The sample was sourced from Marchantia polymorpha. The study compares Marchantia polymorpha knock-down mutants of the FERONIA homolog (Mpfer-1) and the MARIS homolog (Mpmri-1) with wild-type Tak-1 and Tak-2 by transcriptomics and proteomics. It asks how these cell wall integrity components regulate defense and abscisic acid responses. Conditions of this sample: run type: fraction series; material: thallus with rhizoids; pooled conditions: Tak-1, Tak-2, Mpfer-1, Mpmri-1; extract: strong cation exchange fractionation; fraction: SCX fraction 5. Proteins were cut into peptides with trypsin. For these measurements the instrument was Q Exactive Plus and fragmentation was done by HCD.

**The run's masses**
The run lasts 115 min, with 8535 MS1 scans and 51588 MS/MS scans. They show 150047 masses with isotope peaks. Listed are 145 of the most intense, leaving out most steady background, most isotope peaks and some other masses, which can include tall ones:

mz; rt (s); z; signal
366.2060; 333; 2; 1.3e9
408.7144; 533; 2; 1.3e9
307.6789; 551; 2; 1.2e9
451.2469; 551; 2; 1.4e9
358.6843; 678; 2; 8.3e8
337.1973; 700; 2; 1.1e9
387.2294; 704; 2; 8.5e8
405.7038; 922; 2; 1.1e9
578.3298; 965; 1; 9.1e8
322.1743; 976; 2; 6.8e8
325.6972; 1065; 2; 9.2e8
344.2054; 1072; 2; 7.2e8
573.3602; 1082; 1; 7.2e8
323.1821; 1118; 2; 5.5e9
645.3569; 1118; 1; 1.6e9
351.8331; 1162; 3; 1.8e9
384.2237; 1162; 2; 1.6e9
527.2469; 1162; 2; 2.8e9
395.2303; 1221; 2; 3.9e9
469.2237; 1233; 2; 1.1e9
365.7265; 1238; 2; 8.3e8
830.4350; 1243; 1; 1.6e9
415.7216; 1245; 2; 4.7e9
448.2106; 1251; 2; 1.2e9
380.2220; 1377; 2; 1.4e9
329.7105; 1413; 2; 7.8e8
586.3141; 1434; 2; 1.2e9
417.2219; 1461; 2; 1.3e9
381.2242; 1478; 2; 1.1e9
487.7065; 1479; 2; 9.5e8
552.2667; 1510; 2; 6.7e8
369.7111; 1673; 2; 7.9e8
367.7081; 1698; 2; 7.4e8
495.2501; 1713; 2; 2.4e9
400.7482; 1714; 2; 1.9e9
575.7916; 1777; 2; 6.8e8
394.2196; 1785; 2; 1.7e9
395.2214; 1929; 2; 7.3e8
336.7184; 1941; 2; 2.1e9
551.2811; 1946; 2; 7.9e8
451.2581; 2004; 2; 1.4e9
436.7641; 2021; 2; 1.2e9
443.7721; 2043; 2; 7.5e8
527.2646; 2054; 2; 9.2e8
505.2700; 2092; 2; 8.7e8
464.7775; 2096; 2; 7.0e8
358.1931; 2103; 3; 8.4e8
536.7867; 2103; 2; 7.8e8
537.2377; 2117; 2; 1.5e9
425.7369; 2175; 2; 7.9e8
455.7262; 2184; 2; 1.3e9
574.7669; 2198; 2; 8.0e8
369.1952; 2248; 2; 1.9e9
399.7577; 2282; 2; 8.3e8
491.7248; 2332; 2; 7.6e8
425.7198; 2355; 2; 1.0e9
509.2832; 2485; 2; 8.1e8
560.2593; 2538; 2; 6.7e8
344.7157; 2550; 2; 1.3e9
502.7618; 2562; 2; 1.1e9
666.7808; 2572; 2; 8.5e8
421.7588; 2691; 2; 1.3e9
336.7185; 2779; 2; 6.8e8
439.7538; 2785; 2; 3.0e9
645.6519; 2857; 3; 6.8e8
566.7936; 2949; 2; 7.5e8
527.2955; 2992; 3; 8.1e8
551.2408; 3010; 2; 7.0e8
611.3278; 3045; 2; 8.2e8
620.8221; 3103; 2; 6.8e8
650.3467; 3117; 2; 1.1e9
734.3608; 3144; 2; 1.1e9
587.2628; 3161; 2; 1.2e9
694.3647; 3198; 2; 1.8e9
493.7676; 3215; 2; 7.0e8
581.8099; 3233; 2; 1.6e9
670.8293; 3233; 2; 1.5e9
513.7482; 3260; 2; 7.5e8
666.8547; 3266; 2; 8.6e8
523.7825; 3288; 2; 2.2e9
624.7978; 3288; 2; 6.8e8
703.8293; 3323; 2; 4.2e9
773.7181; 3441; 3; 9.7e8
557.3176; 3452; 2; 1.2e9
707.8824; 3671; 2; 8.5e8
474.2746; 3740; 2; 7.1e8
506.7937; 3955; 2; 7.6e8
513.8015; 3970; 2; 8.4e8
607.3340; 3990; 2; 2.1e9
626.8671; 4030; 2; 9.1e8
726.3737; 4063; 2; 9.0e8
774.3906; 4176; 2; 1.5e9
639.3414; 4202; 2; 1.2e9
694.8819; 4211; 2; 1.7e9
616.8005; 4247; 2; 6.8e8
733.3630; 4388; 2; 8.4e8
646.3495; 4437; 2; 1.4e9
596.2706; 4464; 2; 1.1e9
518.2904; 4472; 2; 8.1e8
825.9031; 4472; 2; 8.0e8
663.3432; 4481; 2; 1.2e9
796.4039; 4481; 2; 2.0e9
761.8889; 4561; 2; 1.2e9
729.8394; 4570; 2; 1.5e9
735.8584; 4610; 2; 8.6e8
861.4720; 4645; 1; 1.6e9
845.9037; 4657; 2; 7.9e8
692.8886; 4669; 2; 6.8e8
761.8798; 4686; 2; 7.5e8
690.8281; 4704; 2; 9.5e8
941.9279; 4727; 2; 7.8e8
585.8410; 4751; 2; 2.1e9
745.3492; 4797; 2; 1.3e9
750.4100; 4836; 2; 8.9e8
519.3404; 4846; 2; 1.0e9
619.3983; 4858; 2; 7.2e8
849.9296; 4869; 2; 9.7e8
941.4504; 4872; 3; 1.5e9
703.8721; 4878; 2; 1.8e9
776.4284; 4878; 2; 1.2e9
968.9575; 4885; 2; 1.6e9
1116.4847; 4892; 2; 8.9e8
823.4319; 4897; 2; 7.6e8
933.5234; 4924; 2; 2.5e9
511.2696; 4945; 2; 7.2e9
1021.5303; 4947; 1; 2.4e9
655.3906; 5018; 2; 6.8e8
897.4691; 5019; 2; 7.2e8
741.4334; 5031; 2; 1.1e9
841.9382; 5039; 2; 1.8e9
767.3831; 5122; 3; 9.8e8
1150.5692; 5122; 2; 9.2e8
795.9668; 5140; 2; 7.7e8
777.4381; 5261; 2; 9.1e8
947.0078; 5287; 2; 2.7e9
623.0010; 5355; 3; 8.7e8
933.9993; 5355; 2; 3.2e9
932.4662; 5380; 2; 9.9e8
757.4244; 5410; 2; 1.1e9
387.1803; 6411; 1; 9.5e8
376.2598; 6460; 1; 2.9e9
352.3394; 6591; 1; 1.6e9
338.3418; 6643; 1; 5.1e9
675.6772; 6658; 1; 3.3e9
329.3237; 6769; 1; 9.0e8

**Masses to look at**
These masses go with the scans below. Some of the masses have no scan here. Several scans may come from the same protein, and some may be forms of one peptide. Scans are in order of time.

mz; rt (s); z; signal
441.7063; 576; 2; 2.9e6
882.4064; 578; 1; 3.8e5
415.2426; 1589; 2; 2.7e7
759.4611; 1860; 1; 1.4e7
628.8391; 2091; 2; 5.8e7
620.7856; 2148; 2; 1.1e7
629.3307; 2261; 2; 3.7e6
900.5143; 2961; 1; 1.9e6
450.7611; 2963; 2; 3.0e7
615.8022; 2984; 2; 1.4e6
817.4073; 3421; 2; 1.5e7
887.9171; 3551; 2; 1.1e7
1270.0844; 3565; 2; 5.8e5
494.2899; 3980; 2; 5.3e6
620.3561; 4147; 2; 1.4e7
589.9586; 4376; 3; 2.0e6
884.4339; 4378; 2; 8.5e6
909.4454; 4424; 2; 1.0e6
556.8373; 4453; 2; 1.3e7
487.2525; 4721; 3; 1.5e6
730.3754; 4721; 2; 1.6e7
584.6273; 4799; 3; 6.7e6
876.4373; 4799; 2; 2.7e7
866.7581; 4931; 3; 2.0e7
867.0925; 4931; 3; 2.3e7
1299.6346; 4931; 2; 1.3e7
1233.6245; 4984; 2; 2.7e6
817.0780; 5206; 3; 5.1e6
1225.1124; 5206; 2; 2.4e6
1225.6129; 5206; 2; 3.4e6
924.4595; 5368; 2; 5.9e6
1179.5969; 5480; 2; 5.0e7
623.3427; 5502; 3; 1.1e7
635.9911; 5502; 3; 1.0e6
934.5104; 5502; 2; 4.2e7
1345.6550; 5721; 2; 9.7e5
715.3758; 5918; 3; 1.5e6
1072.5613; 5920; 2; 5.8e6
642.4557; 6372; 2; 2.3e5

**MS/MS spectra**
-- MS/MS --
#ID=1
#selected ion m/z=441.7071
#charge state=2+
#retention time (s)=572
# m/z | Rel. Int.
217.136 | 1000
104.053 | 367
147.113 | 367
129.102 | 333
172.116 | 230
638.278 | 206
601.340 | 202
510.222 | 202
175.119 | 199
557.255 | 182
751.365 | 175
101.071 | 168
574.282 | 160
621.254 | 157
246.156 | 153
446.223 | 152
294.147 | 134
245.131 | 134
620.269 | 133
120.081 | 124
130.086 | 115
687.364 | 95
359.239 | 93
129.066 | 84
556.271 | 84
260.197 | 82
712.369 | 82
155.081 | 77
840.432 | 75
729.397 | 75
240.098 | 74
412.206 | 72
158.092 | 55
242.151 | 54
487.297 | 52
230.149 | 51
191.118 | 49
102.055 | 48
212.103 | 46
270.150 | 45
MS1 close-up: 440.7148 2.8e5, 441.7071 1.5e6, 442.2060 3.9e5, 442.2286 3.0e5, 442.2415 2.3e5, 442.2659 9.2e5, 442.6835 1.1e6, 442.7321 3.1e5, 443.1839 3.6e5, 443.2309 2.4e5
Peptide: MLQSEM(ox)K 99%
Source protein: Uncharacterized protein (AXG93_2956s1200, A0A176WAR6)
Fragment matches:
217.136 → a2
104.053 → imm(M)
147.113 → y1
129.102 → y1-H2O
638.278 → y5
510.222 → y4
751.365 → y6
101.071 → imm(Q)
574.282 → y5-CH4SO
621.254 → y5-NH3
446.223 → y4-CH4SO
294.147 → y2
245.131 → b2
620.269 → y5-H2O
130.086 → y1-NH3
687.364 → y6-CH4SO
242.151 → internal-LQ
230.149 → y2-CH4SO
102.055 → imm(E)

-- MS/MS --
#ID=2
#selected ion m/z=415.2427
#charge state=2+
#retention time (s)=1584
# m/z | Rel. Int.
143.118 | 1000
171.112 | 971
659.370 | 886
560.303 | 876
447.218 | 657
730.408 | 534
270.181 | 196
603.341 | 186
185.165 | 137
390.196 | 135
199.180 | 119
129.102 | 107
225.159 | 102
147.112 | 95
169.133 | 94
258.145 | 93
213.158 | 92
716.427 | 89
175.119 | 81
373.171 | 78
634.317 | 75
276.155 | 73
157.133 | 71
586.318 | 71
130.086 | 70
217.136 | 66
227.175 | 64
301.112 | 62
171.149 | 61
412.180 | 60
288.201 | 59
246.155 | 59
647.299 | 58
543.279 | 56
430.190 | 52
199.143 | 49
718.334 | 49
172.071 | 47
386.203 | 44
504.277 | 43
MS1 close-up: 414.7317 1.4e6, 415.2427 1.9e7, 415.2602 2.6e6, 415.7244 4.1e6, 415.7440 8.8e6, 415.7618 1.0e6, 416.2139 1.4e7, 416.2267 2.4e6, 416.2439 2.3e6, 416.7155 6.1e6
Peptide: VASTNIPK 60%; alternatively none of these 40%
Source protein: Uncharacterized protein (AXG93_496s1030, A0A176VPJ3), if the peptide is right
Fragment matches:
143.118 → a2
171.112 → b2
659.370 → y6
730.408 → y7
129.102 → y1-H2O
147.112 → y1
258.145 → b3
586.318 → b6
130.086 → y1-NH3

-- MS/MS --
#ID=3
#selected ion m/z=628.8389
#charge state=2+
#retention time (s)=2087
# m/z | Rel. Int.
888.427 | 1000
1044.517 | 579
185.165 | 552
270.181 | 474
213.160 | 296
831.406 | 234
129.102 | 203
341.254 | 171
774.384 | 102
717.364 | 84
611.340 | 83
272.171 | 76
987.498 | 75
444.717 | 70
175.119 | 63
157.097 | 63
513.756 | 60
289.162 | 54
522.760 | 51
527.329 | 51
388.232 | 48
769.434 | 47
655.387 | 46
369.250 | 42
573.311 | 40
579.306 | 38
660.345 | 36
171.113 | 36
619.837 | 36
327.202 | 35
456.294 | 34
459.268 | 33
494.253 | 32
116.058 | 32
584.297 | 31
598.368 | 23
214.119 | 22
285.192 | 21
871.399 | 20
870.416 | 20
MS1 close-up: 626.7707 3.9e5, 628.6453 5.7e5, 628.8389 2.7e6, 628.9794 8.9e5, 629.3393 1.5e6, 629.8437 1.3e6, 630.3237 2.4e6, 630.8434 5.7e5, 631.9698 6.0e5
Peptide: VIGVGGGGSNAVNR 99%
Source protein: Uncharacterized protein (AXG93_2956s1200, A0A176WAR6)
Fragment matches:
888.427 → y10
1044.517 → y12
185.165 → a2
270.181 → b3
213.160 → b2
831.406 → y9
129.102 → internal-GV-CO
341.254 → a4
774.384 → y8
717.364 → y7
987.498 → y11
444.717 → y10++
175.119 → y1
157.097 → internal-GV
513.756 → y12-H2O++
289.162 → y2
522.760 → y12++
388.232 → y3
369.250 → b4
573.311 → y5
579.306 → y13++
660.345 → y6
171.113 → internal-IG
619.837 → precursor-H2O++
327.202 → internal-IGVG
459.268 → y4
494.253 → y11++
214.119 → internal-VN
871.399 → y10-NH3
870.416 → y10-H2O
Further peaks fit a co-eluting peptide: TGNSKPEDSAQNGAAALPR, charge 3, m/z 628.64; its peaks: y2 272.171, y4 456.294, y5 527.329, y6 598.368, y7 655.387, y8 769.434

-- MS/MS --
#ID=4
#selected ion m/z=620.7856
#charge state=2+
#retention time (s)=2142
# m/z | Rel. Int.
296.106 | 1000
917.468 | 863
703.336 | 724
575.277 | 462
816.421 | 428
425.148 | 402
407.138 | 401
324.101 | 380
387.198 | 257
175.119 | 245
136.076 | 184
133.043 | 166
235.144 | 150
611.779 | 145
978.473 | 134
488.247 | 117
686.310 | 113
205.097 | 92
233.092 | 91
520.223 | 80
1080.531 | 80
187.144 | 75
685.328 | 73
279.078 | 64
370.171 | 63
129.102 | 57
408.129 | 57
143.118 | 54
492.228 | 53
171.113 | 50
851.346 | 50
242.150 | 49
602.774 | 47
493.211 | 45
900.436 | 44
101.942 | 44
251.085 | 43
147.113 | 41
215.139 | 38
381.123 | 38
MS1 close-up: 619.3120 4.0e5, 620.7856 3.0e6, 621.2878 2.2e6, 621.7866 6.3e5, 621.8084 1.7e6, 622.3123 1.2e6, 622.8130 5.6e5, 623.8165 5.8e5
Peptide: C(cam)YTIQSTPDR 99%
Source protein: transaldolase (AXG93_1913s1360, A0A176WJJ3)
Fragment matches:
296.106 → a2
917.468 → y8
703.336 → y6
575.277 → y5
816.421 → y7
425.148 → b3
407.138 → b3-H2O
324.101 → b2
387.198 → y3
175.119 → y1
136.076 → imm(Y)
133.043 → a1
611.779 → precursor-H2O++
488.247 → y4
686.310 → y6-NH3
520.223 → b4-H2O
1080.531 → y9
187.144 → internal-TI-CO
685.328 → y6-H2O
370.171 → y3-NH3
242.150 → internal-IQ
900.436 → y8-NH3
215.139 → internal-TI

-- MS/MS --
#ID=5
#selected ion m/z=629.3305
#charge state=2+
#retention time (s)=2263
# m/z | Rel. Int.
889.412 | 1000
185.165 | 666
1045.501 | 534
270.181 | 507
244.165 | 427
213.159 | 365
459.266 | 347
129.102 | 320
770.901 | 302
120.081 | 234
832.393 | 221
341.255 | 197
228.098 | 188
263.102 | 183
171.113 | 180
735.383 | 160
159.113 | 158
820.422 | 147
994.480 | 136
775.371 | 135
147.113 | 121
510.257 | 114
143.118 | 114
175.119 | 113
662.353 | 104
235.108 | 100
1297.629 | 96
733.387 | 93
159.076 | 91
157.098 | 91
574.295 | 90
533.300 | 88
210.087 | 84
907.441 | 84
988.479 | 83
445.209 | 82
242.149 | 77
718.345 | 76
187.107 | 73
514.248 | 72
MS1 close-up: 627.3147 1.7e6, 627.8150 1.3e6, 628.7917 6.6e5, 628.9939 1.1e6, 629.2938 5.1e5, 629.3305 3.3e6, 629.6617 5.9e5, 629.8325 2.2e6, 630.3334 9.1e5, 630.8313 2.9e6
Compared with scan 3, the neutral mass is about 0.98 Da heavier. Recurring here: scan 3's b2, b3, y1 and y4. Moved by the same mass: that scan's y5 to 574.295, y7 to 718.345, y8 to 775.371, y9 to 832.393, y10 to 889.412.
Peptide: VIGVGGGGSN(deam)AVNR 95%
Source protein: Uncharacterized protein (AXG93_2956s1200, A0A176WAR6)
Fragment matches:
889.412 → y10
185.165 → a2
1045.501 → y12
270.181 → b3
213.159 → b2
459.266 → y4
129.102 → internal-GV-CO
832.393 → y9
171.113 → internal-IG
775.371 → y8
143.118 → internal-IG-CO
175.119 → y1
157.098 → internal-GV
574.295 → y5
988.479 → y11
445.209 → y10++
718.345 → y7
514.248 → y12-H2O++

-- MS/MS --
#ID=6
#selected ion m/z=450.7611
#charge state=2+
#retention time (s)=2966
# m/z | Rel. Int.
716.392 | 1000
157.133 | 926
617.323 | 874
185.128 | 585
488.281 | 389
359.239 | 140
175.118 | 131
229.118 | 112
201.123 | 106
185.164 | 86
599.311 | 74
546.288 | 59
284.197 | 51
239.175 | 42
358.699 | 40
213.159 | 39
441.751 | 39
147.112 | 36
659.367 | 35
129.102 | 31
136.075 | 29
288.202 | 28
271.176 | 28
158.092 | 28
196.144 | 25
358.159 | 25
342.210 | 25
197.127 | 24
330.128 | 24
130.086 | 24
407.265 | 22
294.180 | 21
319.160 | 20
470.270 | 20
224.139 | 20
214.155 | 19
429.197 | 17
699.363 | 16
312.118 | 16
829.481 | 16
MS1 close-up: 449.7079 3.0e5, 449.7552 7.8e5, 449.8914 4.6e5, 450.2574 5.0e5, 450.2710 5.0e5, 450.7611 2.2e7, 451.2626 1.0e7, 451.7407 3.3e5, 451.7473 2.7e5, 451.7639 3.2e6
Peptide: ALVEEALR 99%
Source protein: Uncharacterized protein (AXG93_2956s1200, A0A176WAR6)
Fragment matches:
716.392 → y6
157.133 → a2
617.323 → y5
185.128 → b2
488.281 → y4
359.239 → y3
175.118 → y1
229.118 → internal-VE
201.123 → internal-VE-CO
185.164 → internal-LV-CO
599.311 → y5-H2O
284.197 → b3
358.699 → y6++
213.159 → internal-LV
441.751 → precursor-H2O++
288.202 → y2
271.176 → y2-NH3
158.092 → y1-NH3
358.159 → internal-VEE
342.210 → y3-NH3
330.128 → internal-EEA
470.270 → y4-H2O
429.197 → internal-VEEA
699.363 → y6-NH3
312.118 → internal-EEA-H2O
829.481 → y7

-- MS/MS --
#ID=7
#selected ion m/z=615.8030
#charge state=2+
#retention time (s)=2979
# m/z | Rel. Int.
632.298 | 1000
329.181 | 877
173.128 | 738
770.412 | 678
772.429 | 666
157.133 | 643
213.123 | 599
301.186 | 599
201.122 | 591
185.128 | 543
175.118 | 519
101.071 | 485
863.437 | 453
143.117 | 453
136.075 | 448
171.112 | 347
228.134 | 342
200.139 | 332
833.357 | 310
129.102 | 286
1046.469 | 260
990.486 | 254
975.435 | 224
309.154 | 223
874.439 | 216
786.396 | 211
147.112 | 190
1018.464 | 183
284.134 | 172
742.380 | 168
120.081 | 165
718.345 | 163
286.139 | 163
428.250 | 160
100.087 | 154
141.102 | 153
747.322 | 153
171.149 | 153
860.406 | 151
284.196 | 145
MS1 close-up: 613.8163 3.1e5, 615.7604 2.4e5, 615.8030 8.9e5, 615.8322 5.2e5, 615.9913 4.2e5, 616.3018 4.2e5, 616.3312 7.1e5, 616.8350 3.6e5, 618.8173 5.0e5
Peptide: ALADLDPSESGR 95%
Source protein: BUD13 homolog (Mp_7g05140, A0AAF6BWB2)
Fragment matches:
632.298 → y6
157.133 → a2
185.128 → b2
175.118 → y1
1046.469 → y10
975.435 → y9
747.322 → y7
860.406 → y8

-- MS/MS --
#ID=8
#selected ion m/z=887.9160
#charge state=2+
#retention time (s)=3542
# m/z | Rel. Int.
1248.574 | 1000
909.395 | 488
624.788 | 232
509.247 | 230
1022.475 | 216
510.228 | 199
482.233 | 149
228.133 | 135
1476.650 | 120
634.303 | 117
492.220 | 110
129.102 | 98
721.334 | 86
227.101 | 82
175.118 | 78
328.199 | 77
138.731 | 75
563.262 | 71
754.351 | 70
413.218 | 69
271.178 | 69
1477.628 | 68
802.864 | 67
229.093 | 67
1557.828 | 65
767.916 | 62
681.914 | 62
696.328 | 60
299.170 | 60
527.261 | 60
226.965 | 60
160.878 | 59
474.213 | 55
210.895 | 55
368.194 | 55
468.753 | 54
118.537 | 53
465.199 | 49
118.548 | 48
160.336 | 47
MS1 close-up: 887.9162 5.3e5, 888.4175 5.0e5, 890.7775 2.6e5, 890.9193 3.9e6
Peptide: GLGAGGNPEIGMSAAEESK 99%
Source protein: Uncharacterized protein (AXG93_2956s1200, A0A176WAR6)
Fragment matches:
1248.574 → y12
909.395 → y9
624.788 → y12++
509.247 → b7-H2O
1022.475 → y10
510.228 → b7-NH3
228.133 → b3
1476.650 → y15
634.303 → y6
492.220 → y4
129.102 → y1-H2O
721.334 → y7
227.101 → internal-PE
563.262 → y5
413.218 → b6
271.178 → a4
802.864 → y17++
229.093 → internal-GGN
299.170 → b4
527.261 → b7
474.213 → y4-H2O

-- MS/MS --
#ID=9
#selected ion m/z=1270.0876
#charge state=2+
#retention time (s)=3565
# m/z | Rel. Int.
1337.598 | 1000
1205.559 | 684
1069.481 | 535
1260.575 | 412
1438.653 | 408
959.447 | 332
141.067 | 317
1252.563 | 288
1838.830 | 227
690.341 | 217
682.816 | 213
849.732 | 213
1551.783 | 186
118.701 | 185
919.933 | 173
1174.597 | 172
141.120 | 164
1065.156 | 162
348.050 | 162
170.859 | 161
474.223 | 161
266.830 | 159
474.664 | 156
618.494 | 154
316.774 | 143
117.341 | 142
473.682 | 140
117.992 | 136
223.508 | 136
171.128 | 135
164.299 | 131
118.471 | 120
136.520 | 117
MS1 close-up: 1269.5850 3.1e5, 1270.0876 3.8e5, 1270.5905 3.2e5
Peptide: GLTEPSDSEALTPSGHGPDEASEVR picked at isotope +1 90%
Source protein: Ubiquitin-like modifier-activating enzyme ATG7 (MARPO_0015s0071, A0A2R6XGP5)
Fragment matches:
1337.598 → y13
1069.481 → y21++
1260.575 → precursor-H2O++
1438.653 → y14
959.447 → y9
1838.830 → y18
690.341 → y6
919.933 → y18++

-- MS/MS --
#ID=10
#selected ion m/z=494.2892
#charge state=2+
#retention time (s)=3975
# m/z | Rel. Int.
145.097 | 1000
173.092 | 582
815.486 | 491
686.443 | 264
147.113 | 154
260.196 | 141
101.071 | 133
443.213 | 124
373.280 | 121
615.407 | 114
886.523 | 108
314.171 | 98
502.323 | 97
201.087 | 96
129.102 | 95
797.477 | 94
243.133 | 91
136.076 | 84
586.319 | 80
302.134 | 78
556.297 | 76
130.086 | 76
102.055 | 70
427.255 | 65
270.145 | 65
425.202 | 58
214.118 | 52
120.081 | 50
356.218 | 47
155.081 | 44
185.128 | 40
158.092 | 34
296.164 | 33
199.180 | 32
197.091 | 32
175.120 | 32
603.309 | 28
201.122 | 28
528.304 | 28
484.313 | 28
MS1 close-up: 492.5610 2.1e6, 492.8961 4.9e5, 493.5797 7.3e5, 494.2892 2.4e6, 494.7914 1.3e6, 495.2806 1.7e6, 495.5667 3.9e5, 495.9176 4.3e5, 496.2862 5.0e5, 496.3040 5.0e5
Peptide: TAEALEILK 99%
Source protein: Phenylalanine ammonia-lyase (Mp_1g05190, A0AAF6ALP3)
Fragment matches:
145.097 → a2
173.092 → b2
815.486 → y7
686.443 → y6
147.113 → y1
260.196 → y2
443.213 → internal-EALE
373.280 → y3
615.407 → y5
886.523 → y8
314.171 → internal-EAL
502.323 → y4
201.087 → internal-AE
129.102 → y1-H2O
797.477 → y7-H2O
243.133 → internal-LE
302.134 → b3
130.086 → y1-NH3
102.055 → imm(E)
427.255 → internal-ALEI
356.218 → internal-LEI
155.081 → b2-H2O
185.128 → internal-AL
484.313 → y4-H2O

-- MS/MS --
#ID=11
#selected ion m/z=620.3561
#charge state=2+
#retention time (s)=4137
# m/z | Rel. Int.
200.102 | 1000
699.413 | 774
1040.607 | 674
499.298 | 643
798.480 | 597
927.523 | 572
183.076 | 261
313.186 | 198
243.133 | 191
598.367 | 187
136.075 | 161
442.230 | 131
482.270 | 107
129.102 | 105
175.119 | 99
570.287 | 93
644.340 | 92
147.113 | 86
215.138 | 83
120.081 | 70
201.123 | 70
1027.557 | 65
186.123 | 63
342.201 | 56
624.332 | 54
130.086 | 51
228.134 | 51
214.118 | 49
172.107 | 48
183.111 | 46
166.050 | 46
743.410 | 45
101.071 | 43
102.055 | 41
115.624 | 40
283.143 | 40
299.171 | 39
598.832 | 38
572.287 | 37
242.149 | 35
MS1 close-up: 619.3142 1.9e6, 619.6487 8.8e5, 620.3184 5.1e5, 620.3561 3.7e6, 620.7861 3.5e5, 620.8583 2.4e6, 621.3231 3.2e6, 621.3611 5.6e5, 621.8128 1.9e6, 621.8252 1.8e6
Peptide: AQLEVTVPQVR 99%
Source protein: Phenylalanine ammonia-lyase (Mp_1g05190, A0AAF6ALP3)
Fragment matches:
200.102 → b2
699.413 → y6
1040.607 → y9
499.298 → y4
798.480 → y7
927.523 → y8
183.076 → b2-NH3
313.186 → b3
243.133 → internal-LE
598.367 → y5
442.230 → b4
482.270 → y4-NH3
175.119 → y1
215.138 → internal-LE-CO
201.123 → internal-VT
342.201 → internal-LEV
624.332 → b6-H2O
228.134 → internal-QV
172.107 → a2
183.111 → internal-VT-H2O
101.071 → imm(Q)
102.055 → imm(E)
242.149 → internal-QL

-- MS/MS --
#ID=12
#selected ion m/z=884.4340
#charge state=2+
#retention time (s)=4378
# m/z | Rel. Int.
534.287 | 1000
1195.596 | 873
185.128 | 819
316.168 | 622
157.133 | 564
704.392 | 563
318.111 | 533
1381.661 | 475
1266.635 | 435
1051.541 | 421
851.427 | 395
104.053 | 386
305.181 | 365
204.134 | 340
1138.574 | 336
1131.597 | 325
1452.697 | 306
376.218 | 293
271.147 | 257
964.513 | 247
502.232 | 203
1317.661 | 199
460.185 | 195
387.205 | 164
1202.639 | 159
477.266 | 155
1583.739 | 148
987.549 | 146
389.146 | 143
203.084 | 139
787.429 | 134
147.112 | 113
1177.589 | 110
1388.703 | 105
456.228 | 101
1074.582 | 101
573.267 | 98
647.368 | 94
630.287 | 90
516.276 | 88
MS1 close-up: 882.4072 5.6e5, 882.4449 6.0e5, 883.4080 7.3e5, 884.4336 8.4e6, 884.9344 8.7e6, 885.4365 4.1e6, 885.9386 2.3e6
Peptide: AIMADAGSSLM(ox)GIGTATGK 99%
Source protein: Uncharacterized protein (AXG93_2956s1200, A0A176WAR6)
Fragment matches:
534.287 → y6
1195.596 → y13
185.128 → b2
316.168 → b3
157.133 → a2
704.392 → y8
318.111 → internal-MAD
1381.661 → y15
1266.635 → y14
1051.541 → y11
851.427 → y9
104.053 → imm(M)
305.181 → y3
204.134 → y2
1138.574 → y12
1131.597 → y13-CH4SO
1452.697 → y16
376.218 → y4
964.513 → y10
502.232 → b5
1317.661 → y15-CH4SO
387.205 → b4
1202.639 → y14-CH4SO
477.266 → y5
1583.739 → y17
987.549 → y11-CH4SO
389.146 → internal-MADA
203.084 → internal-MA
787.429 → y9-CH4SO
147.112 → y1
1177.589 → y13-H2O
1388.703 → y16-CH4SO
1074.582 → y12-CH4SO
573.267 → b6
647.368 → y7
630.287 → b7
516.276 → y6-H2O

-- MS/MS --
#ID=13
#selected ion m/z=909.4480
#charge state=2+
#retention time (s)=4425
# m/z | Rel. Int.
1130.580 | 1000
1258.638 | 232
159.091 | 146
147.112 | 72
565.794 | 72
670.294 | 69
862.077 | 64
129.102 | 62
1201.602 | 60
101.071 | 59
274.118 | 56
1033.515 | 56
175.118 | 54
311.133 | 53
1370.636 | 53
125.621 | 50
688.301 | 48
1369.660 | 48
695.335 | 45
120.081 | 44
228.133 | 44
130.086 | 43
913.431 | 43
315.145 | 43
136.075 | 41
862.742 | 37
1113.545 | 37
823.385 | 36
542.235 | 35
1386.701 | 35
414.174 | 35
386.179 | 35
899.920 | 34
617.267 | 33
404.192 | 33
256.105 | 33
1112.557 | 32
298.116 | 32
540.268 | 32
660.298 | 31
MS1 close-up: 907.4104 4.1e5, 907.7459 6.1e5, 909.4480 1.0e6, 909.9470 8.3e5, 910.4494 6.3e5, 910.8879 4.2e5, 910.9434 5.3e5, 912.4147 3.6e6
Peptide: ASSWQGAPPIQSFNEAK 99%
Source protein: Uncharacterized protein (AXG93_2956s1200, A0A176WAR6)
Fragment matches:
1130.580 → y10
1258.638 → y12
159.091 → imm(W)
147.112 → y1
565.794 → y10++
670.294 → b7-H2O
129.102 → y1-H2O
1201.602 → y11
101.071 → imm(Q)
274.118 → internal-SW
1033.515 → y9
688.301 → b7
1369.660 → y13-NH3
695.335 → y6
120.081 → imm(F)
130.086 → y1-NH3
315.145 → internal-WQ
1113.545 → y10-NH3
823.385 → y7
542.235 → b5-H2O
1386.701 → y13
414.174 → b4-H2O
617.267 → b6
256.105 → internal-SW-H2O
1112.557 → y10-H2O

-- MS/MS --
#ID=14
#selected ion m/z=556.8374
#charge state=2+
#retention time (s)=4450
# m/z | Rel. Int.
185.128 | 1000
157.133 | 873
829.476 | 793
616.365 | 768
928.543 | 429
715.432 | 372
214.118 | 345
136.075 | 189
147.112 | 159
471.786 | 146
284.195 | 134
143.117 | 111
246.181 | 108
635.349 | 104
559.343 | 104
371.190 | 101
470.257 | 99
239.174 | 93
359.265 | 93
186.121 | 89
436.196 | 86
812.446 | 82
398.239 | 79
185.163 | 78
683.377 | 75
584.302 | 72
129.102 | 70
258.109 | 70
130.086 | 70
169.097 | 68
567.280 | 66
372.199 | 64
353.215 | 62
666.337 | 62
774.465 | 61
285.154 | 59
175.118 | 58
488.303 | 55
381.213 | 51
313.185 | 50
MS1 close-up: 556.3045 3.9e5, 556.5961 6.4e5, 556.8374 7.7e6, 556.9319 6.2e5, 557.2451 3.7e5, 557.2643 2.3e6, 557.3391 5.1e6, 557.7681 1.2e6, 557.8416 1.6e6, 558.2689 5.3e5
Peptide: ALVNVGAELVK 99%
Source protein: transaldolase (AXG93_1913s1360, A0A176WJJ3)
Fragment matches:
185.128 → b2
157.133 → a2
829.476 → y8
616.365 → y6
928.543 → y9
715.432 → y7
214.118 → internal-VN
147.112 → y1
284.195 → b3
246.181 → y2
559.343 → y5
371.190 → internal-GAEL
359.265 → y3
186.121 → internal-VN-CO
812.446 → y8-NH3
398.239 → b4
129.102 → y1-H2O
258.109 → internal-GAE
130.086 → y1-NH3
488.303 → y4
381.213 → b4-NH3
313.185 → internal-VNV

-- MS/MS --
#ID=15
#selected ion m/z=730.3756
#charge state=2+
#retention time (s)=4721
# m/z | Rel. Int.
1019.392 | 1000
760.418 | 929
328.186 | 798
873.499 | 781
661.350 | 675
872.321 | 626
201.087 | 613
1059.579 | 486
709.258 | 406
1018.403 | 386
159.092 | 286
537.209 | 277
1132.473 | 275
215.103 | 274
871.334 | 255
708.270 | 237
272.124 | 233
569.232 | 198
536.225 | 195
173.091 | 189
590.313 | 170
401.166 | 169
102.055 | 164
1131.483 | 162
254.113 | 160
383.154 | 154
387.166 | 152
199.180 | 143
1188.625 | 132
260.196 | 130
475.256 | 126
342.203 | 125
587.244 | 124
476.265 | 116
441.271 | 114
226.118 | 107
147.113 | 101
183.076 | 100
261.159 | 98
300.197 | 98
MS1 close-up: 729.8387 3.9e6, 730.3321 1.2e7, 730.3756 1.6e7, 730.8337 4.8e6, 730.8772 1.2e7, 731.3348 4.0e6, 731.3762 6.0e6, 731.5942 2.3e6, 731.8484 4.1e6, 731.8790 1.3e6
Peptide: EAAEWLVANTDIK 99%
Source protein: Cyclase (Mp_6g02310, A0AAF6BMP5)
Fragment matches:
760.418 → y7
873.499 → y8
661.350 → y6
201.087 → b2
1059.579 → y9
159.092 → imm(W)
272.124 → b3
569.232 → b5-H2O
173.091 → a2
590.313 → y5
401.166 → b4
102.055 → a1
254.113 → b3-H2O
383.154 → b4-H2O
387.166 → internal-AEW
1188.625 → y10
260.196 → y2
587.244 → b5
476.265 → y4
147.113 → y1
183.076 → b2-H2O

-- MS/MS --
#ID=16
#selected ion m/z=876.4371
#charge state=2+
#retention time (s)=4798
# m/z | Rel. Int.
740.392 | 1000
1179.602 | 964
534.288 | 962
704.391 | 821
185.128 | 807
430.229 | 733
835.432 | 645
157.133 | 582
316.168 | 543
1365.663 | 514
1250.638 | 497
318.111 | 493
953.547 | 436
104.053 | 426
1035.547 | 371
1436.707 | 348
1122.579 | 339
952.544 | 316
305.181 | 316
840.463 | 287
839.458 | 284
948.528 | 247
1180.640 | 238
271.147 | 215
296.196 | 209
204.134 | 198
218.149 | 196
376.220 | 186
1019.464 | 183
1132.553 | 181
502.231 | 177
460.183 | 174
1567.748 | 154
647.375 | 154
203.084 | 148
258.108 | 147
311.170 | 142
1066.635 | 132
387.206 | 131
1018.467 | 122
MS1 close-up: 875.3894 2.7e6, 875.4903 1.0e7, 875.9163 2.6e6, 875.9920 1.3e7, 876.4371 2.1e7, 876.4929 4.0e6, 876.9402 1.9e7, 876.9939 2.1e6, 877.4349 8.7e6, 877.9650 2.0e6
Compared with scan 12, this peptide measures about 15.99 Da lighter. Recurring here: that scan's b4, b5, y2, y3, y4, y6, y7 and y8. Shifted by that mass: that scan's y9 to 835.432, y11 to 1035.547, y12 to 1122.579, y13 to 1179.602, y14 to 1250.638.
Peptide: AIMADAGSSLMGIGTATGK 99%
Source protein: Uncharacterized protein (AXG93_2956s1200, A0A176WAR6)
Fragment matches:
1179.602 → y13
534.288 → y6
704.391 → y8
185.128 → b2
835.432 → y9
157.133 → a2
316.168 → b3
1365.663 → y15
1250.638 → y14
318.111 → internal-MAD
104.053 → imm(M)
1035.547 → y11
1436.707 → y16
1122.579 → y12
305.181 → y3
204.134 → y2
376.220 → y4
502.231 → b5
1567.748 → y17
647.375 → y7
203.084 → internal-MA
258.108 → internal-ADA
387.206 → b4

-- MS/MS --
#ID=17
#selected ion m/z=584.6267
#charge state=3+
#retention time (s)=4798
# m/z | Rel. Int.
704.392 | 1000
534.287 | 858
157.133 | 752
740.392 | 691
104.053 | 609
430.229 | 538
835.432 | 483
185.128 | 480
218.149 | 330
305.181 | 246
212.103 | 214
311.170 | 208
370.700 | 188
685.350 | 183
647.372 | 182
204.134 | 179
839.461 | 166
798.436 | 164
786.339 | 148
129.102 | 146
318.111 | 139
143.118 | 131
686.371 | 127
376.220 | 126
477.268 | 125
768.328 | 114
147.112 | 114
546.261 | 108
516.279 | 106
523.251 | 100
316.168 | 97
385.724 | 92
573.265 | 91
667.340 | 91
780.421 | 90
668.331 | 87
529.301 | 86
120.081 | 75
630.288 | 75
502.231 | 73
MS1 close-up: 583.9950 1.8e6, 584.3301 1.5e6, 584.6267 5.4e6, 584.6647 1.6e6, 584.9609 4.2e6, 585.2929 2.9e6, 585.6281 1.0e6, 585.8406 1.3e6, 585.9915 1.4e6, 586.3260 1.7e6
Same neutral mass as scan 16, in a different charge state and at about the same time. Recurring here: scan 16's b5, y2, y3, y4, y6, y7, y8 and y9.
Peptide: AIMADAGSSLMGIGTATGK 99%
Source protein: Uncharacterized protein (AXG93_2956s1200, A0A176WAR6)
Fragment matches:
704.392 → y8
534.287 → y6
157.133 → a2
104.053 → imm(M)
835.432 → y9
185.128 → b2
305.181 → y3
647.372 → y7
204.134 → y2
786.339 → b9-H2O
129.102 → y1-H2O
318.111 → internal-MAD
376.220 → y4
477.268 → y5
147.112 → y1
516.279 → y6-H2O
523.251 → y17+++
316.168 → b3
573.265 → b6
630.288 → b7
502.231 → b5

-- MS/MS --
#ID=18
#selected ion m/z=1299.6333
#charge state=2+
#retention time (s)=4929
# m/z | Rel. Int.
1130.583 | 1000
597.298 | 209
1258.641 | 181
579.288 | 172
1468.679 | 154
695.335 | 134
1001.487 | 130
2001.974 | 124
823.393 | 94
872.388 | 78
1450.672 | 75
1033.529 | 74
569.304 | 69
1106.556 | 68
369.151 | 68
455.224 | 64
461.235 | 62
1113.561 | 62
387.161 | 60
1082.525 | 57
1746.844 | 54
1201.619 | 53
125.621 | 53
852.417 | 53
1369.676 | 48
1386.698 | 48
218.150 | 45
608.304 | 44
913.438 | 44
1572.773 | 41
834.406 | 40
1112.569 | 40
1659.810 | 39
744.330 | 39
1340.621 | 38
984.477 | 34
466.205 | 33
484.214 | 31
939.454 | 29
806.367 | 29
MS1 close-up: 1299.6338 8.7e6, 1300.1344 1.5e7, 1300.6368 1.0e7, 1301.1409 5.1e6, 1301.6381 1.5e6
Compared with scan 13, this peptide measures about 780.37 Da heavier. Recurring here: that scan's y6, y7, y9, y10, y11, y12 and y13. Shifted by that mass: scan 13's b7 to 1468.679 (b17 here).
Peptide: AGGGGSPLPSASSWQGAPPIQSFNEAK 99%
Source protein: Uncharacterized protein (AXG93_2956s1200, A0A176WAR6)
Fragment matches:
1130.583 → y10
597.298 → b8
1258.641 → y12
579.288 → b8-H2O
1468.679 → b17
695.335 → y6
1001.487 → y19++
2001.974 → y19
823.393 → y7
1450.672 → b17-H2O
1033.529 → y9
569.304 → a8
1106.556 → y21++
369.151 → b6-H2O
461.235 → y4
1113.561 → y10-NH3
387.161 → b6
1746.844 → y16
1201.619 → y11
852.417 → b11
1369.676 → y13-NH3
1386.698 → y13
218.150 → y2
608.304 → y5
1572.773 → y14
834.406 → b11-H2O
1112.569 → y10-H2O
1659.810 → y15
1340.621 → b15
466.205 → b7-H2O
484.214 → b7
939.454 → b12
806.367 → y7-NH3

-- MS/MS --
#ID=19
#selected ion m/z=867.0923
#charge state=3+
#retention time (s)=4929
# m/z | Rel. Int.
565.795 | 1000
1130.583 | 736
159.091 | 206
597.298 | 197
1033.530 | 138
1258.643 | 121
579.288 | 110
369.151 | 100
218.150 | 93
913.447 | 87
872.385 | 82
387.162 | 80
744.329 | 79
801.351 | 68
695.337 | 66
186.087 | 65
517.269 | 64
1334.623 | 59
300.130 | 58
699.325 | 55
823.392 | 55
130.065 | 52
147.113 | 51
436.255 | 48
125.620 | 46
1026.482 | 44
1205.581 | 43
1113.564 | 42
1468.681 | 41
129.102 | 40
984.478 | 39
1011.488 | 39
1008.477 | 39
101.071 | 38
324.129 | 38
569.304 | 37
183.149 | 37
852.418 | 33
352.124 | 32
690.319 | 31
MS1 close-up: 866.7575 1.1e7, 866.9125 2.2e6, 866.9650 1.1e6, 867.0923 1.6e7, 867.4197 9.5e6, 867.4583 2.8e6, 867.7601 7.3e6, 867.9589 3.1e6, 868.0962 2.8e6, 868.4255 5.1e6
Peptide: AGGGGSPLPSASSWQGAPPIQSFNEAK picked at isotope +1 99%
Source protein: Uncharacterized protein (AXG93_2956s1200, A0A176WAR6)
Fragment matches:
565.795 → y10++
1130.583 → y10
159.091 → imm(W)
597.298 → b8
1033.530 → y9
1258.643 → y12
579.288 → b8-H2O
369.151 → b6-H2O
218.150 → y2
387.162 → b6
695.337 → y6
186.087 → b3
517.269 → y9++
300.130 → b5
823.392 → y7
147.113 → y1
436.255 → internal-PPIQ
1026.482 → b13
1113.564 → y10-NH3
1468.681 → b17
129.102 → y1-H2O
1008.477 → b13-H2O
101.071 → a2
569.304 → a8
852.418 → b11

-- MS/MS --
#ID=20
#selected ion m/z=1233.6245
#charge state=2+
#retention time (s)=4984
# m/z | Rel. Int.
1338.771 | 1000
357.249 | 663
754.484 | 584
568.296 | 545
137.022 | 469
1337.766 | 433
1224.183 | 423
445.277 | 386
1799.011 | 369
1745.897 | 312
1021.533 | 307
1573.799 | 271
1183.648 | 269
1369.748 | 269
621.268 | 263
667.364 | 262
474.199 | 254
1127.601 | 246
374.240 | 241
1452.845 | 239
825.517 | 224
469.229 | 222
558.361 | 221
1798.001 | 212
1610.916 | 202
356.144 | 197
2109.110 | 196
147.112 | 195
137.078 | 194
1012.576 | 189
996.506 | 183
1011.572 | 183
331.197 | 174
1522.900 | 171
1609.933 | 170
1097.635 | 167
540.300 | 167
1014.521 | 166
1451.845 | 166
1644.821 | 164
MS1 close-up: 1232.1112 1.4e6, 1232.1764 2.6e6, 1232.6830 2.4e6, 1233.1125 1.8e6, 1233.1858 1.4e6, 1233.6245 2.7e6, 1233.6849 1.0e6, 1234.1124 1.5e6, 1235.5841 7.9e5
Peptide: GADMVFVTAGM(ox)GGGTGSGAAPVIAGVAK picked at isotope +1 90%
Source protein: Uncharacterized protein (AXG93_2956s1200, A0A176WAR6)
Fragment matches:
754.484 → y8
445.277 → y5
1745.897 → y21
1573.799 → y19
1369.748 → y17
621.268 → b6
474.199 → b5
374.240 → y4
825.517 → y9
558.361 → y6
147.112 → y1
996.506 → y23++
1097.635 → y13
1644.821 → y20

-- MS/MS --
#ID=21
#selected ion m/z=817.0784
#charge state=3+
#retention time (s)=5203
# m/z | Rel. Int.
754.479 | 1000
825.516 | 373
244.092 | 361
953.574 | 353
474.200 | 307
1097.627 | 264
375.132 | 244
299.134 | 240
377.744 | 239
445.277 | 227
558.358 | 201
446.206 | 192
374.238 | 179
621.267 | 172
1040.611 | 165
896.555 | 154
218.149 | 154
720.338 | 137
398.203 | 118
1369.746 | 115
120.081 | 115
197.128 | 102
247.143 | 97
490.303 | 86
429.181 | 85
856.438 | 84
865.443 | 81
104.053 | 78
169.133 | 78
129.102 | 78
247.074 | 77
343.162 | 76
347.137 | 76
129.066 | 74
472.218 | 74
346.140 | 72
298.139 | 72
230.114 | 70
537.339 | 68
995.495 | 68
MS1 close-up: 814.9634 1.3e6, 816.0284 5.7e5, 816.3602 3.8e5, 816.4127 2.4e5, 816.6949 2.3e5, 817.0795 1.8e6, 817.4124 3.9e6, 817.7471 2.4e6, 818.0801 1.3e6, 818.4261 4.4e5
Peptide: GADMVFVTAGMGGGTGSGAAPVIAGVAK 99%
Source protein: Uncharacterized protein (AXG93_2956s1200, A0A176WAR6)
Fragment matches:
754.479 → y8
825.516 → y9
244.092 → b3
953.574 → y11
474.200 → b5
1097.627 → y13
375.132 → b4
377.744 → y8++
445.277 → y5
558.358 → y6
446.206 → a5
374.238 → y4
621.267 → b6
1040.611 → y12
896.555 → y10
218.149 → y2
720.338 → b7
1369.746 → y17
120.081 → imm(F)
197.128 → internal-PV
247.143 → internal-VF
856.438 → y21-H2O++
865.443 → y21++
104.053 → imm(M)
169.133 → internal-PV-CO
129.102 → y1-H2O
247.074 → internal-DM
347.137 → a4
129.066 → b2
346.140 → internal-DMV
230.114 → internal-TAG
537.339 → internal-PVIAGV

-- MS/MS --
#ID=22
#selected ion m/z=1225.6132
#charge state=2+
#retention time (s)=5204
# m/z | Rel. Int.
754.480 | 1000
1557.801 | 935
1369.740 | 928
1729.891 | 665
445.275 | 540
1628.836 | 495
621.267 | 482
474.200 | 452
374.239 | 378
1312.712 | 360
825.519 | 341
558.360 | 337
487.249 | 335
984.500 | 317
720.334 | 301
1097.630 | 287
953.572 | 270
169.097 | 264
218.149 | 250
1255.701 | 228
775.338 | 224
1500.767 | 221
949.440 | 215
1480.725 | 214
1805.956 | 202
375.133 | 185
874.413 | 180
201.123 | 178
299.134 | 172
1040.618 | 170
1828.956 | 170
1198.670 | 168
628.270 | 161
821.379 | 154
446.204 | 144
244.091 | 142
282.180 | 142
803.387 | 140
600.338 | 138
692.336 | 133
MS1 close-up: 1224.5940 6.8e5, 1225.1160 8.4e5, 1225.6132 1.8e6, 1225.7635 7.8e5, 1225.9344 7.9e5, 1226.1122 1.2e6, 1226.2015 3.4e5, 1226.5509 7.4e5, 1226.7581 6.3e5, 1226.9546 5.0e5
Peptide: GADMVFVTAGMGGGTGSGAAPVIAGVAK picked at isotope +1 99%
Source protein: Uncharacterized protein (AXG93_2956s1200, A0A176WAR6)
Fragment matches:
754.480 → y8
1557.801 → y19
1369.740 → y17
1729.891 → y21
445.275 → y5
1628.836 → y20
621.267 → b6
474.200 → b5
374.239 → y4
1312.712 → y16
825.519 → y9
558.360 → y6
720.334 → b7
1097.630 → y13
953.572 → y11
169.097 → internal-AP
218.149 → y2
1255.701 → y15
1500.767 → y18
949.440 → b10
375.133 → b4
874.413 → b9-H2O
201.123 → y2-NH3
1040.618 → y12
1828.956 → y22
1198.670 → y14
821.379 → b8
446.204 → a5
244.091 → b3

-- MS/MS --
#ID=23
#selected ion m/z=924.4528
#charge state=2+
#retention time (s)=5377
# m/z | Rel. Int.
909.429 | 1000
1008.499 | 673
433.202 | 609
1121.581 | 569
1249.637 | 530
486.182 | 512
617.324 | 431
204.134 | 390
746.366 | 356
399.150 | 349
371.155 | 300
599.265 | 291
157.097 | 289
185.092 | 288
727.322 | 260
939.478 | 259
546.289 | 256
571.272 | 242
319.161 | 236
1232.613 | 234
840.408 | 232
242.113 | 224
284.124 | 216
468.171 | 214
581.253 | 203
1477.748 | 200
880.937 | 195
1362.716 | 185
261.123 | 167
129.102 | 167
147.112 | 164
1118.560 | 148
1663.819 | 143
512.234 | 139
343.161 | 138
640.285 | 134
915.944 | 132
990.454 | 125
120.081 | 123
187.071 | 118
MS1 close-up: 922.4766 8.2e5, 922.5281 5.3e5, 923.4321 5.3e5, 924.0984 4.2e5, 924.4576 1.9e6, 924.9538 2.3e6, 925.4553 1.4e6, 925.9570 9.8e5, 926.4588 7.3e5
Peptide: SPGEDIQLVYEAINDGK 99%
Source protein: Phenylalanine ammonia-lyase (Mp_1g05190, A0AAF6ALP3)
Fragment matches:
909.429 → y8
1008.499 → y9
433.202 → y4
1121.581 → y10
1249.637 → y11
486.182 → b5
617.324 → y6
204.134 → y2
746.366 → y7
399.150 → internal-PGED
371.155 → b4
599.265 → b6
157.097 → a2
185.092 → b2
727.322 → b7
939.478 → b9
546.289 → y5
571.272 → a6
319.161 → y3
1232.613 → y11-NH3
840.408 → b8
242.113 → b3
284.124 → internal-PGE
468.171 → b5-H2O
581.253 → b6-H2O
1477.748 → y13
880.937 → y16++
1362.716 → y12
129.102 → y1-H2O
147.112 → y1
1663.819 → y15
512.234 → internal-PGEDI
343.161 → a4
915.944 → precursor-NH3++
187.071 → internal-GE

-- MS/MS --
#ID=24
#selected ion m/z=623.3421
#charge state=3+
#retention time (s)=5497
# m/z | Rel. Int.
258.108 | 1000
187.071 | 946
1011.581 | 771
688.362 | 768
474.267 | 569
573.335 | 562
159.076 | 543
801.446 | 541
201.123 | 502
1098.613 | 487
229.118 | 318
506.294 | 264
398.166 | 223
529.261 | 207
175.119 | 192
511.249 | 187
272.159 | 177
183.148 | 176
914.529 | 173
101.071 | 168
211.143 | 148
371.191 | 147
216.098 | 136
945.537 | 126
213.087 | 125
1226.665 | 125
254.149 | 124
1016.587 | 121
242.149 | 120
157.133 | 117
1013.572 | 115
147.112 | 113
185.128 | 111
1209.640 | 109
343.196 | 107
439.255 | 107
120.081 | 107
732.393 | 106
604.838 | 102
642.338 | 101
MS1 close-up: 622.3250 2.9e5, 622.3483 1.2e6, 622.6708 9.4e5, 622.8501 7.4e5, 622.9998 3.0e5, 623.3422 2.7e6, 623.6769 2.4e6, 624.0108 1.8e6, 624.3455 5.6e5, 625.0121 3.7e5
Peptide: DAALSAIQSPLLDVGIER 99%
Source protein: Uncharacterized protein (AXG93_2956s1200, A0A176WAR6)
Fragment matches:
258.108 → b3
187.071 → b2
1011.581 → y9
688.362 → y6
474.267 → y4
573.335 → y5
159.076 → a2
801.446 → y7
201.123 → internal-LS
1098.613 → y10
229.118 → internal-LD
506.294 → y9++
529.261 → b6
175.119 → y1
511.249 → b6-H2O
272.159 → internal-ALS
183.148 → internal-PL-CO
914.529 → y8
101.071 → imm(Q)
211.143 → internal-PL
371.191 → b4
216.098 → internal-QS
1226.665 → y11
254.149 → internal-ALS-H2O
242.149 → internal-IQ
157.133 → internal-AL-CO
185.128 → internal-AL
1209.640 → y11-NH3
343.196 → a4
439.255 → internal-PLLD
604.838 → y11-H2O++
642.338 → b7

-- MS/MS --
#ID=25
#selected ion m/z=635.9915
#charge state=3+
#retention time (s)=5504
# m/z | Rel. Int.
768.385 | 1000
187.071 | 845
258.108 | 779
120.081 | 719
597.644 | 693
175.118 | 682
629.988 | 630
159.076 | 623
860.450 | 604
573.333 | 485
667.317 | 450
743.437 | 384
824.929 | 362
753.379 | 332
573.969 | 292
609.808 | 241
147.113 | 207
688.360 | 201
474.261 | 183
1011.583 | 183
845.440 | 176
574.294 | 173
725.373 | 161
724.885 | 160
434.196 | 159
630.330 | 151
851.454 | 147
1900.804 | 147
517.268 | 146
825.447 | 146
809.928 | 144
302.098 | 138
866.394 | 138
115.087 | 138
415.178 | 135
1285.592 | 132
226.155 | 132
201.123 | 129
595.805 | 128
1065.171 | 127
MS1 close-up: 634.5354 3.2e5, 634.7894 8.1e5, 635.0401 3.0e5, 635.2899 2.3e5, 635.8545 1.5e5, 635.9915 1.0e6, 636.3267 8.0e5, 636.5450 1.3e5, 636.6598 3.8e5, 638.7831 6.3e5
Peptide: no reliable match

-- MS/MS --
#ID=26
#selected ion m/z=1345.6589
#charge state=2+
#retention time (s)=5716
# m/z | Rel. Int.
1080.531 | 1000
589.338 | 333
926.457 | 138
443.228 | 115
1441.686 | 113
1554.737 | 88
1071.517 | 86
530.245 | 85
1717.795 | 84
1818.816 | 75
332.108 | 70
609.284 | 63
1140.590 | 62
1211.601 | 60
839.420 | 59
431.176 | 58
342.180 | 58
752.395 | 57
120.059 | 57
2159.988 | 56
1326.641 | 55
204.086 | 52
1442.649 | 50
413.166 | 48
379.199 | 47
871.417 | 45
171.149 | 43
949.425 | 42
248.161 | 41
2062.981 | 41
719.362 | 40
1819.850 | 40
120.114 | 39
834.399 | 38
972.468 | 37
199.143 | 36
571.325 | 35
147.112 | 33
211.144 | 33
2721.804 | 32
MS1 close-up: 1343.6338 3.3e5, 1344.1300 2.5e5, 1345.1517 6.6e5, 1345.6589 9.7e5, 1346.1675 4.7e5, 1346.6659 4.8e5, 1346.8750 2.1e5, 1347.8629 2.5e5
Peptide: VVDDTPPFTYIDDATLSSYPLMTK picked at isotope +1 99%
Source protein: Phenylalanine ammonia-lyase (Mp_1g05190, A0AAF6ALP3)
Fragment matches:
1080.531 → y19++
589.338 → y5
926.457 → y8
443.228 → internal-TPPF
1441.686 → y13
1554.737 → y14
1071.517 → y19-H2O++
530.245 → b5
1717.795 → y15
332.108 → internal-DDT
609.284 → b6-H2O
1140.590 → y10
839.420 → y7
431.176 → internal-VDDT
342.180 → internal-PPF
752.395 → y6
1326.641 → y12
379.199 → y3
871.417 → b8
171.149 → a2
248.161 → y2
2062.981 → y18
972.468 → b9
199.143 → b2
571.325 → y5-H2O
147.112 → y1
211.144 → internal-PL

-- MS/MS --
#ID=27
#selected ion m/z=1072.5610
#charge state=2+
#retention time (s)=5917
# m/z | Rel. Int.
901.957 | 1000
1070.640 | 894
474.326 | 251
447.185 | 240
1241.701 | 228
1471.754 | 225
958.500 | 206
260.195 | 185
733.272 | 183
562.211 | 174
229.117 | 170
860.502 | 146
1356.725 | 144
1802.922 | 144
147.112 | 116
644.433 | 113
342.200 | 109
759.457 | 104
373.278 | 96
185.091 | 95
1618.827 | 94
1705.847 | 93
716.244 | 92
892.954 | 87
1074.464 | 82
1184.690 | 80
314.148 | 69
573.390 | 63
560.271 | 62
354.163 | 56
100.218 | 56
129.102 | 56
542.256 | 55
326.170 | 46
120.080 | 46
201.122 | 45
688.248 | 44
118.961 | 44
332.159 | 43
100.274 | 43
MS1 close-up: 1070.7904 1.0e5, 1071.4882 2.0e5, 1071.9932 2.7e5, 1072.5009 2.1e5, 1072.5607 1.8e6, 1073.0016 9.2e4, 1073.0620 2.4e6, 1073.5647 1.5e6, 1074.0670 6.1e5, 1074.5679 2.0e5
Peptide: LDLPSFDDGNPLTDAVTLLK 99%
Source protein: Cyclase (Mp_6g02310, A0AAF6BMP5)
Fragment matches:
901.957 → y17++
1070.640 → y10
474.326 → y4
447.185 → internal-PSFD
1241.701 → y12
1471.754 → y14
958.500 → y18++
260.195 → y2
562.211 → internal-PSFDD
229.117 → b2
860.502 → y8
1356.725 → y13
147.112 → y1
644.433 → y6
342.200 → b3
759.457 → y7
373.278 → y3
185.091 → internal-PS
1618.827 → y15
1705.847 → y16
892.954 → y17-H2O++
1074.464 → b10
1184.690 → y11
314.148 → internal-PSF-H2O
573.390 → y5
129.102 → y1-H2O
326.170 → internal-DLP
120.080 → imm(F)
201.122 → a2
332.159 → internal-PSF

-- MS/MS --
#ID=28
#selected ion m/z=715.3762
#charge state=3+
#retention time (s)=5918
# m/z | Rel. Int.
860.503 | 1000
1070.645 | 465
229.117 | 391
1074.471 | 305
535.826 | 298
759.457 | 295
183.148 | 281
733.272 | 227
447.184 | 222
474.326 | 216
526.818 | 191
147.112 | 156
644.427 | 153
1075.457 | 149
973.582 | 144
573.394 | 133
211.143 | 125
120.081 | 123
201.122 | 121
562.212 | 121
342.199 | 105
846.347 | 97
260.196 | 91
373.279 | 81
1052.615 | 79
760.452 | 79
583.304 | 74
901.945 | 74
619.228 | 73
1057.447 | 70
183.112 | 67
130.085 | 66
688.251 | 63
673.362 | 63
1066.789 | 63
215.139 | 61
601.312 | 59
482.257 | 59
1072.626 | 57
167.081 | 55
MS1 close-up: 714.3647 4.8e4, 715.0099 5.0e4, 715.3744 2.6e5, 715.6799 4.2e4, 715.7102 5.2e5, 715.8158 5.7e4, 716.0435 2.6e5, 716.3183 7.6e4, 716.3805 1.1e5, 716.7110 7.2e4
Same neutral mass as scan 27, at another charge and at about the same time. The peaks in common include scan 27's y3, y4, y5, y6, y7, y8, y10 and y17++.
Peptide: LDLPSFDDGNPLTDAVTLLK 99%
Source protein: Cyclase (Mp_6g02310, A0AAF6BMP5)
Fragment matches:
860.503 → y8
1070.645 → y10
229.117 → b2
1074.471 → b10
535.826 → y10++
759.457 → y7
183.148 → internal-LP-CO
447.184 → internal-PSFD
474.326 → y4
526.818 → y10-H2O++
147.112 → y1
644.427 → y6
973.582 → y9
573.394 → y5
211.143 → internal-LP
120.081 → imm(F)
201.122 → a2
562.212 → internal-PSFDD
342.199 → b3
260.196 → y2
373.279 → y3
1052.615 → y10-H2O
901.945 → y17++
619.228 → internal-PSFDDG
1057.447 → b10-NH3
130.085 → y1-NH3
215.139 → internal-LT

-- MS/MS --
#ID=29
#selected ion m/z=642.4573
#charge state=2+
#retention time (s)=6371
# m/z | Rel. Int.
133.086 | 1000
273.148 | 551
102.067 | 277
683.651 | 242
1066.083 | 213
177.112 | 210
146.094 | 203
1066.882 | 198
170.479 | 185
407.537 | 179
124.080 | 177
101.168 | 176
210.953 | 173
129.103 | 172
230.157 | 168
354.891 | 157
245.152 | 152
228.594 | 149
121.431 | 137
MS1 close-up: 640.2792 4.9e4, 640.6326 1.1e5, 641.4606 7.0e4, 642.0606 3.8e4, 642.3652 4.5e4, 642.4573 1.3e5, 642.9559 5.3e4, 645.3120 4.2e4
Peptide: none found

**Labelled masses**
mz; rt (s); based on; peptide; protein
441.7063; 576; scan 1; MLQSEM(ox)K; Uncharacterized protein (A0A176WAR6)
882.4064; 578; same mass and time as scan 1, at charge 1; MLQSEM(ox)K; Uncharacterized protein (A0A176WAR6)
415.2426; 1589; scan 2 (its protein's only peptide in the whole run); VASTNIPK (uncertain); Uncharacterized protein (A0A176VPJ3), if the peptide is right (rests on one peptide)
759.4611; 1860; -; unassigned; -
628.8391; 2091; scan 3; VIGVGGGGSNAVNR; Uncharacterized protein (A0A176WAR6)
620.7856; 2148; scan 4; C(cam)YTIQSTPDR; transaldolase (A0A176WJJ3)
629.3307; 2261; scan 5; VIGVGGGGSN(deam)AVNR; Uncharacterized protein (A0A176WAR6)
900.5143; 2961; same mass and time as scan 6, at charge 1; ALVEEALR; Uncharacterized protein (A0A176WAR6)
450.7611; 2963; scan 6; ALVEEALR; Uncharacterized protein (A0A176WAR6)
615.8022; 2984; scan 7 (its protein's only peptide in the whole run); ALADLDPSESGR; BUD13 homolog (A0AAF6BWB2) (rests on one peptide)
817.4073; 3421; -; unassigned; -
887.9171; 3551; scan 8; GLGAGGNPEIGMSAAEESK; Uncharacterized protein (A0A176WAR6)
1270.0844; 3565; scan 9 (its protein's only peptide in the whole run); GLTEPSDSEALTPSGHGPDEASEVR picked at isotope +1; Ubiquitin-like modifier-activating enzyme ATG7 (A0A2R6XGP5) (rests on one peptide)
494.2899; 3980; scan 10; TAEALEILK; Phenylalanine ammonia-lyase (A0AAF6ALP3)
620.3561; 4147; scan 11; AQLEVTVPQVR; Phenylalanine ammonia-lyase (A0AAF6ALP3)
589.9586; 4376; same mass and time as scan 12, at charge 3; AIMADAGSSLM(ox)GIGTATGK; Uncharacterized protein (A0A176WAR6)
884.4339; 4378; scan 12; AIMADAGSSLM(ox)GIGTATGK; Uncharacterized protein (A0A176WAR6)
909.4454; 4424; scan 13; ASSWQGAPPIQSFNEAK; Uncharacterized protein (A0A176WAR6)
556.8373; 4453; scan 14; ALVNVGAELVK; transaldolase (A0A176WJJ3)
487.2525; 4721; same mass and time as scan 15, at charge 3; EAAEWLVANTDIK; Cyclase (A0AAF6BMP5)
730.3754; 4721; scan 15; EAAEWLVANTDIK; Cyclase (A0AAF6BMP5)
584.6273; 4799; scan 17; AIMADAGSSLMGIGTATGK; Uncharacterized protein (A0A176WAR6)
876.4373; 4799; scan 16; AIMADAGSSLMGIGTATGK; Uncharacterized protein (A0A176WAR6)
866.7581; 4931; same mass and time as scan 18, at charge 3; AGGGGSPLPSASSWQGAPPIQSFNEAK; Uncharacterized protein (A0A176WAR6)
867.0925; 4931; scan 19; AGGGGSPLPSASSWQGAPPIQSFNEAK picked at isotope +1; Uncharacterized protein (A0A176WAR6)
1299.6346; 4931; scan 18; AGGGGSPLPSASSWQGAPPIQSFNEAK; Uncharacterized protein (A0A176WAR6)
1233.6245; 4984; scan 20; GADMVFVTAGM(ox)GGGTGSGAAPVIAGVAK picked at isotope +1; Uncharacterized protein (A0A176WAR6)
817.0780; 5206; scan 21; GADMVFVTAGMGGGTGSGAAPVIAGVAK; Uncharacterized protein (A0A176WAR6)
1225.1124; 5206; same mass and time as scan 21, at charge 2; GADMVFVTAGMGGGTGSGAAPVIAGVAK; Uncharacterized protein (A0A176WAR6)
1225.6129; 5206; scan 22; GADMVFVTAGMGGGTGSGAAPVIAGVAK picked at isotope +1; Uncharacterized protein (A0A176WAR6)
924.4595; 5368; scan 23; SPGEDIQLVYEAINDGK; Phenylalanine ammonia-lyase (A0AAF6ALP3)
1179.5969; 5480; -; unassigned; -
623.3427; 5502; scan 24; DAALSAIQSPLLDVGIER; Uncharacterized protein (A0A176WAR6)
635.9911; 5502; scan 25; unassigned; -
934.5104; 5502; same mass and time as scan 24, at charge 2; DAALSAIQSPLLDVGIER; Uncharacterized protein (A0A176WAR6)
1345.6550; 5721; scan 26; VVDDTPPFTYIDDATLSSYPLMTK picked at isotope +1; Phenylalanine ammonia-lyase (A0AAF6ALP3)
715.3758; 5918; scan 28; LDLPSFDDGNPLTDAVTLLK; Cyclase (A0AAF6BMP5)
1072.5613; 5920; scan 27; LDLPSFDDGNPLTDAVTLLK; Cyclase (A0AAF6BMP5)
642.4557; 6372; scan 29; unassigned; -

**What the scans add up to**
- Scans 1, 3, 5, 6, 8, 12, 13, 16, 17, 18, 19, 20, 21, 22 and 24: 9 peptides of Uncharacterized protein (AXG93_2956s1200, A0A176WAR6). These scans cover residues 142-168, 171-191, 225-279, 373-391 and 396-413 of its 633 residues.
- Scans 4 and 14: 2 peptides of transaldolase (AXG93_1913s1360, A0A176WJJ3). These scans cover residues 312-321 and 340-350 of its 602 residues.
- Scans 10, 11, 23 and 26: 4 peptides of Phenylalanine ammonia-lyase (Mp_1g05190, A0AAF6ALP3). These scans cover residues 171-179, 239-262, 296-306 and 347-363 of its 387 residues.
- Scans 15, 27 and 28: 2 peptides of Cyclase (Mp_6g02310, A0AAF6BMP5). These scans cover residues 58-77 and 186-198 of its 264 residues.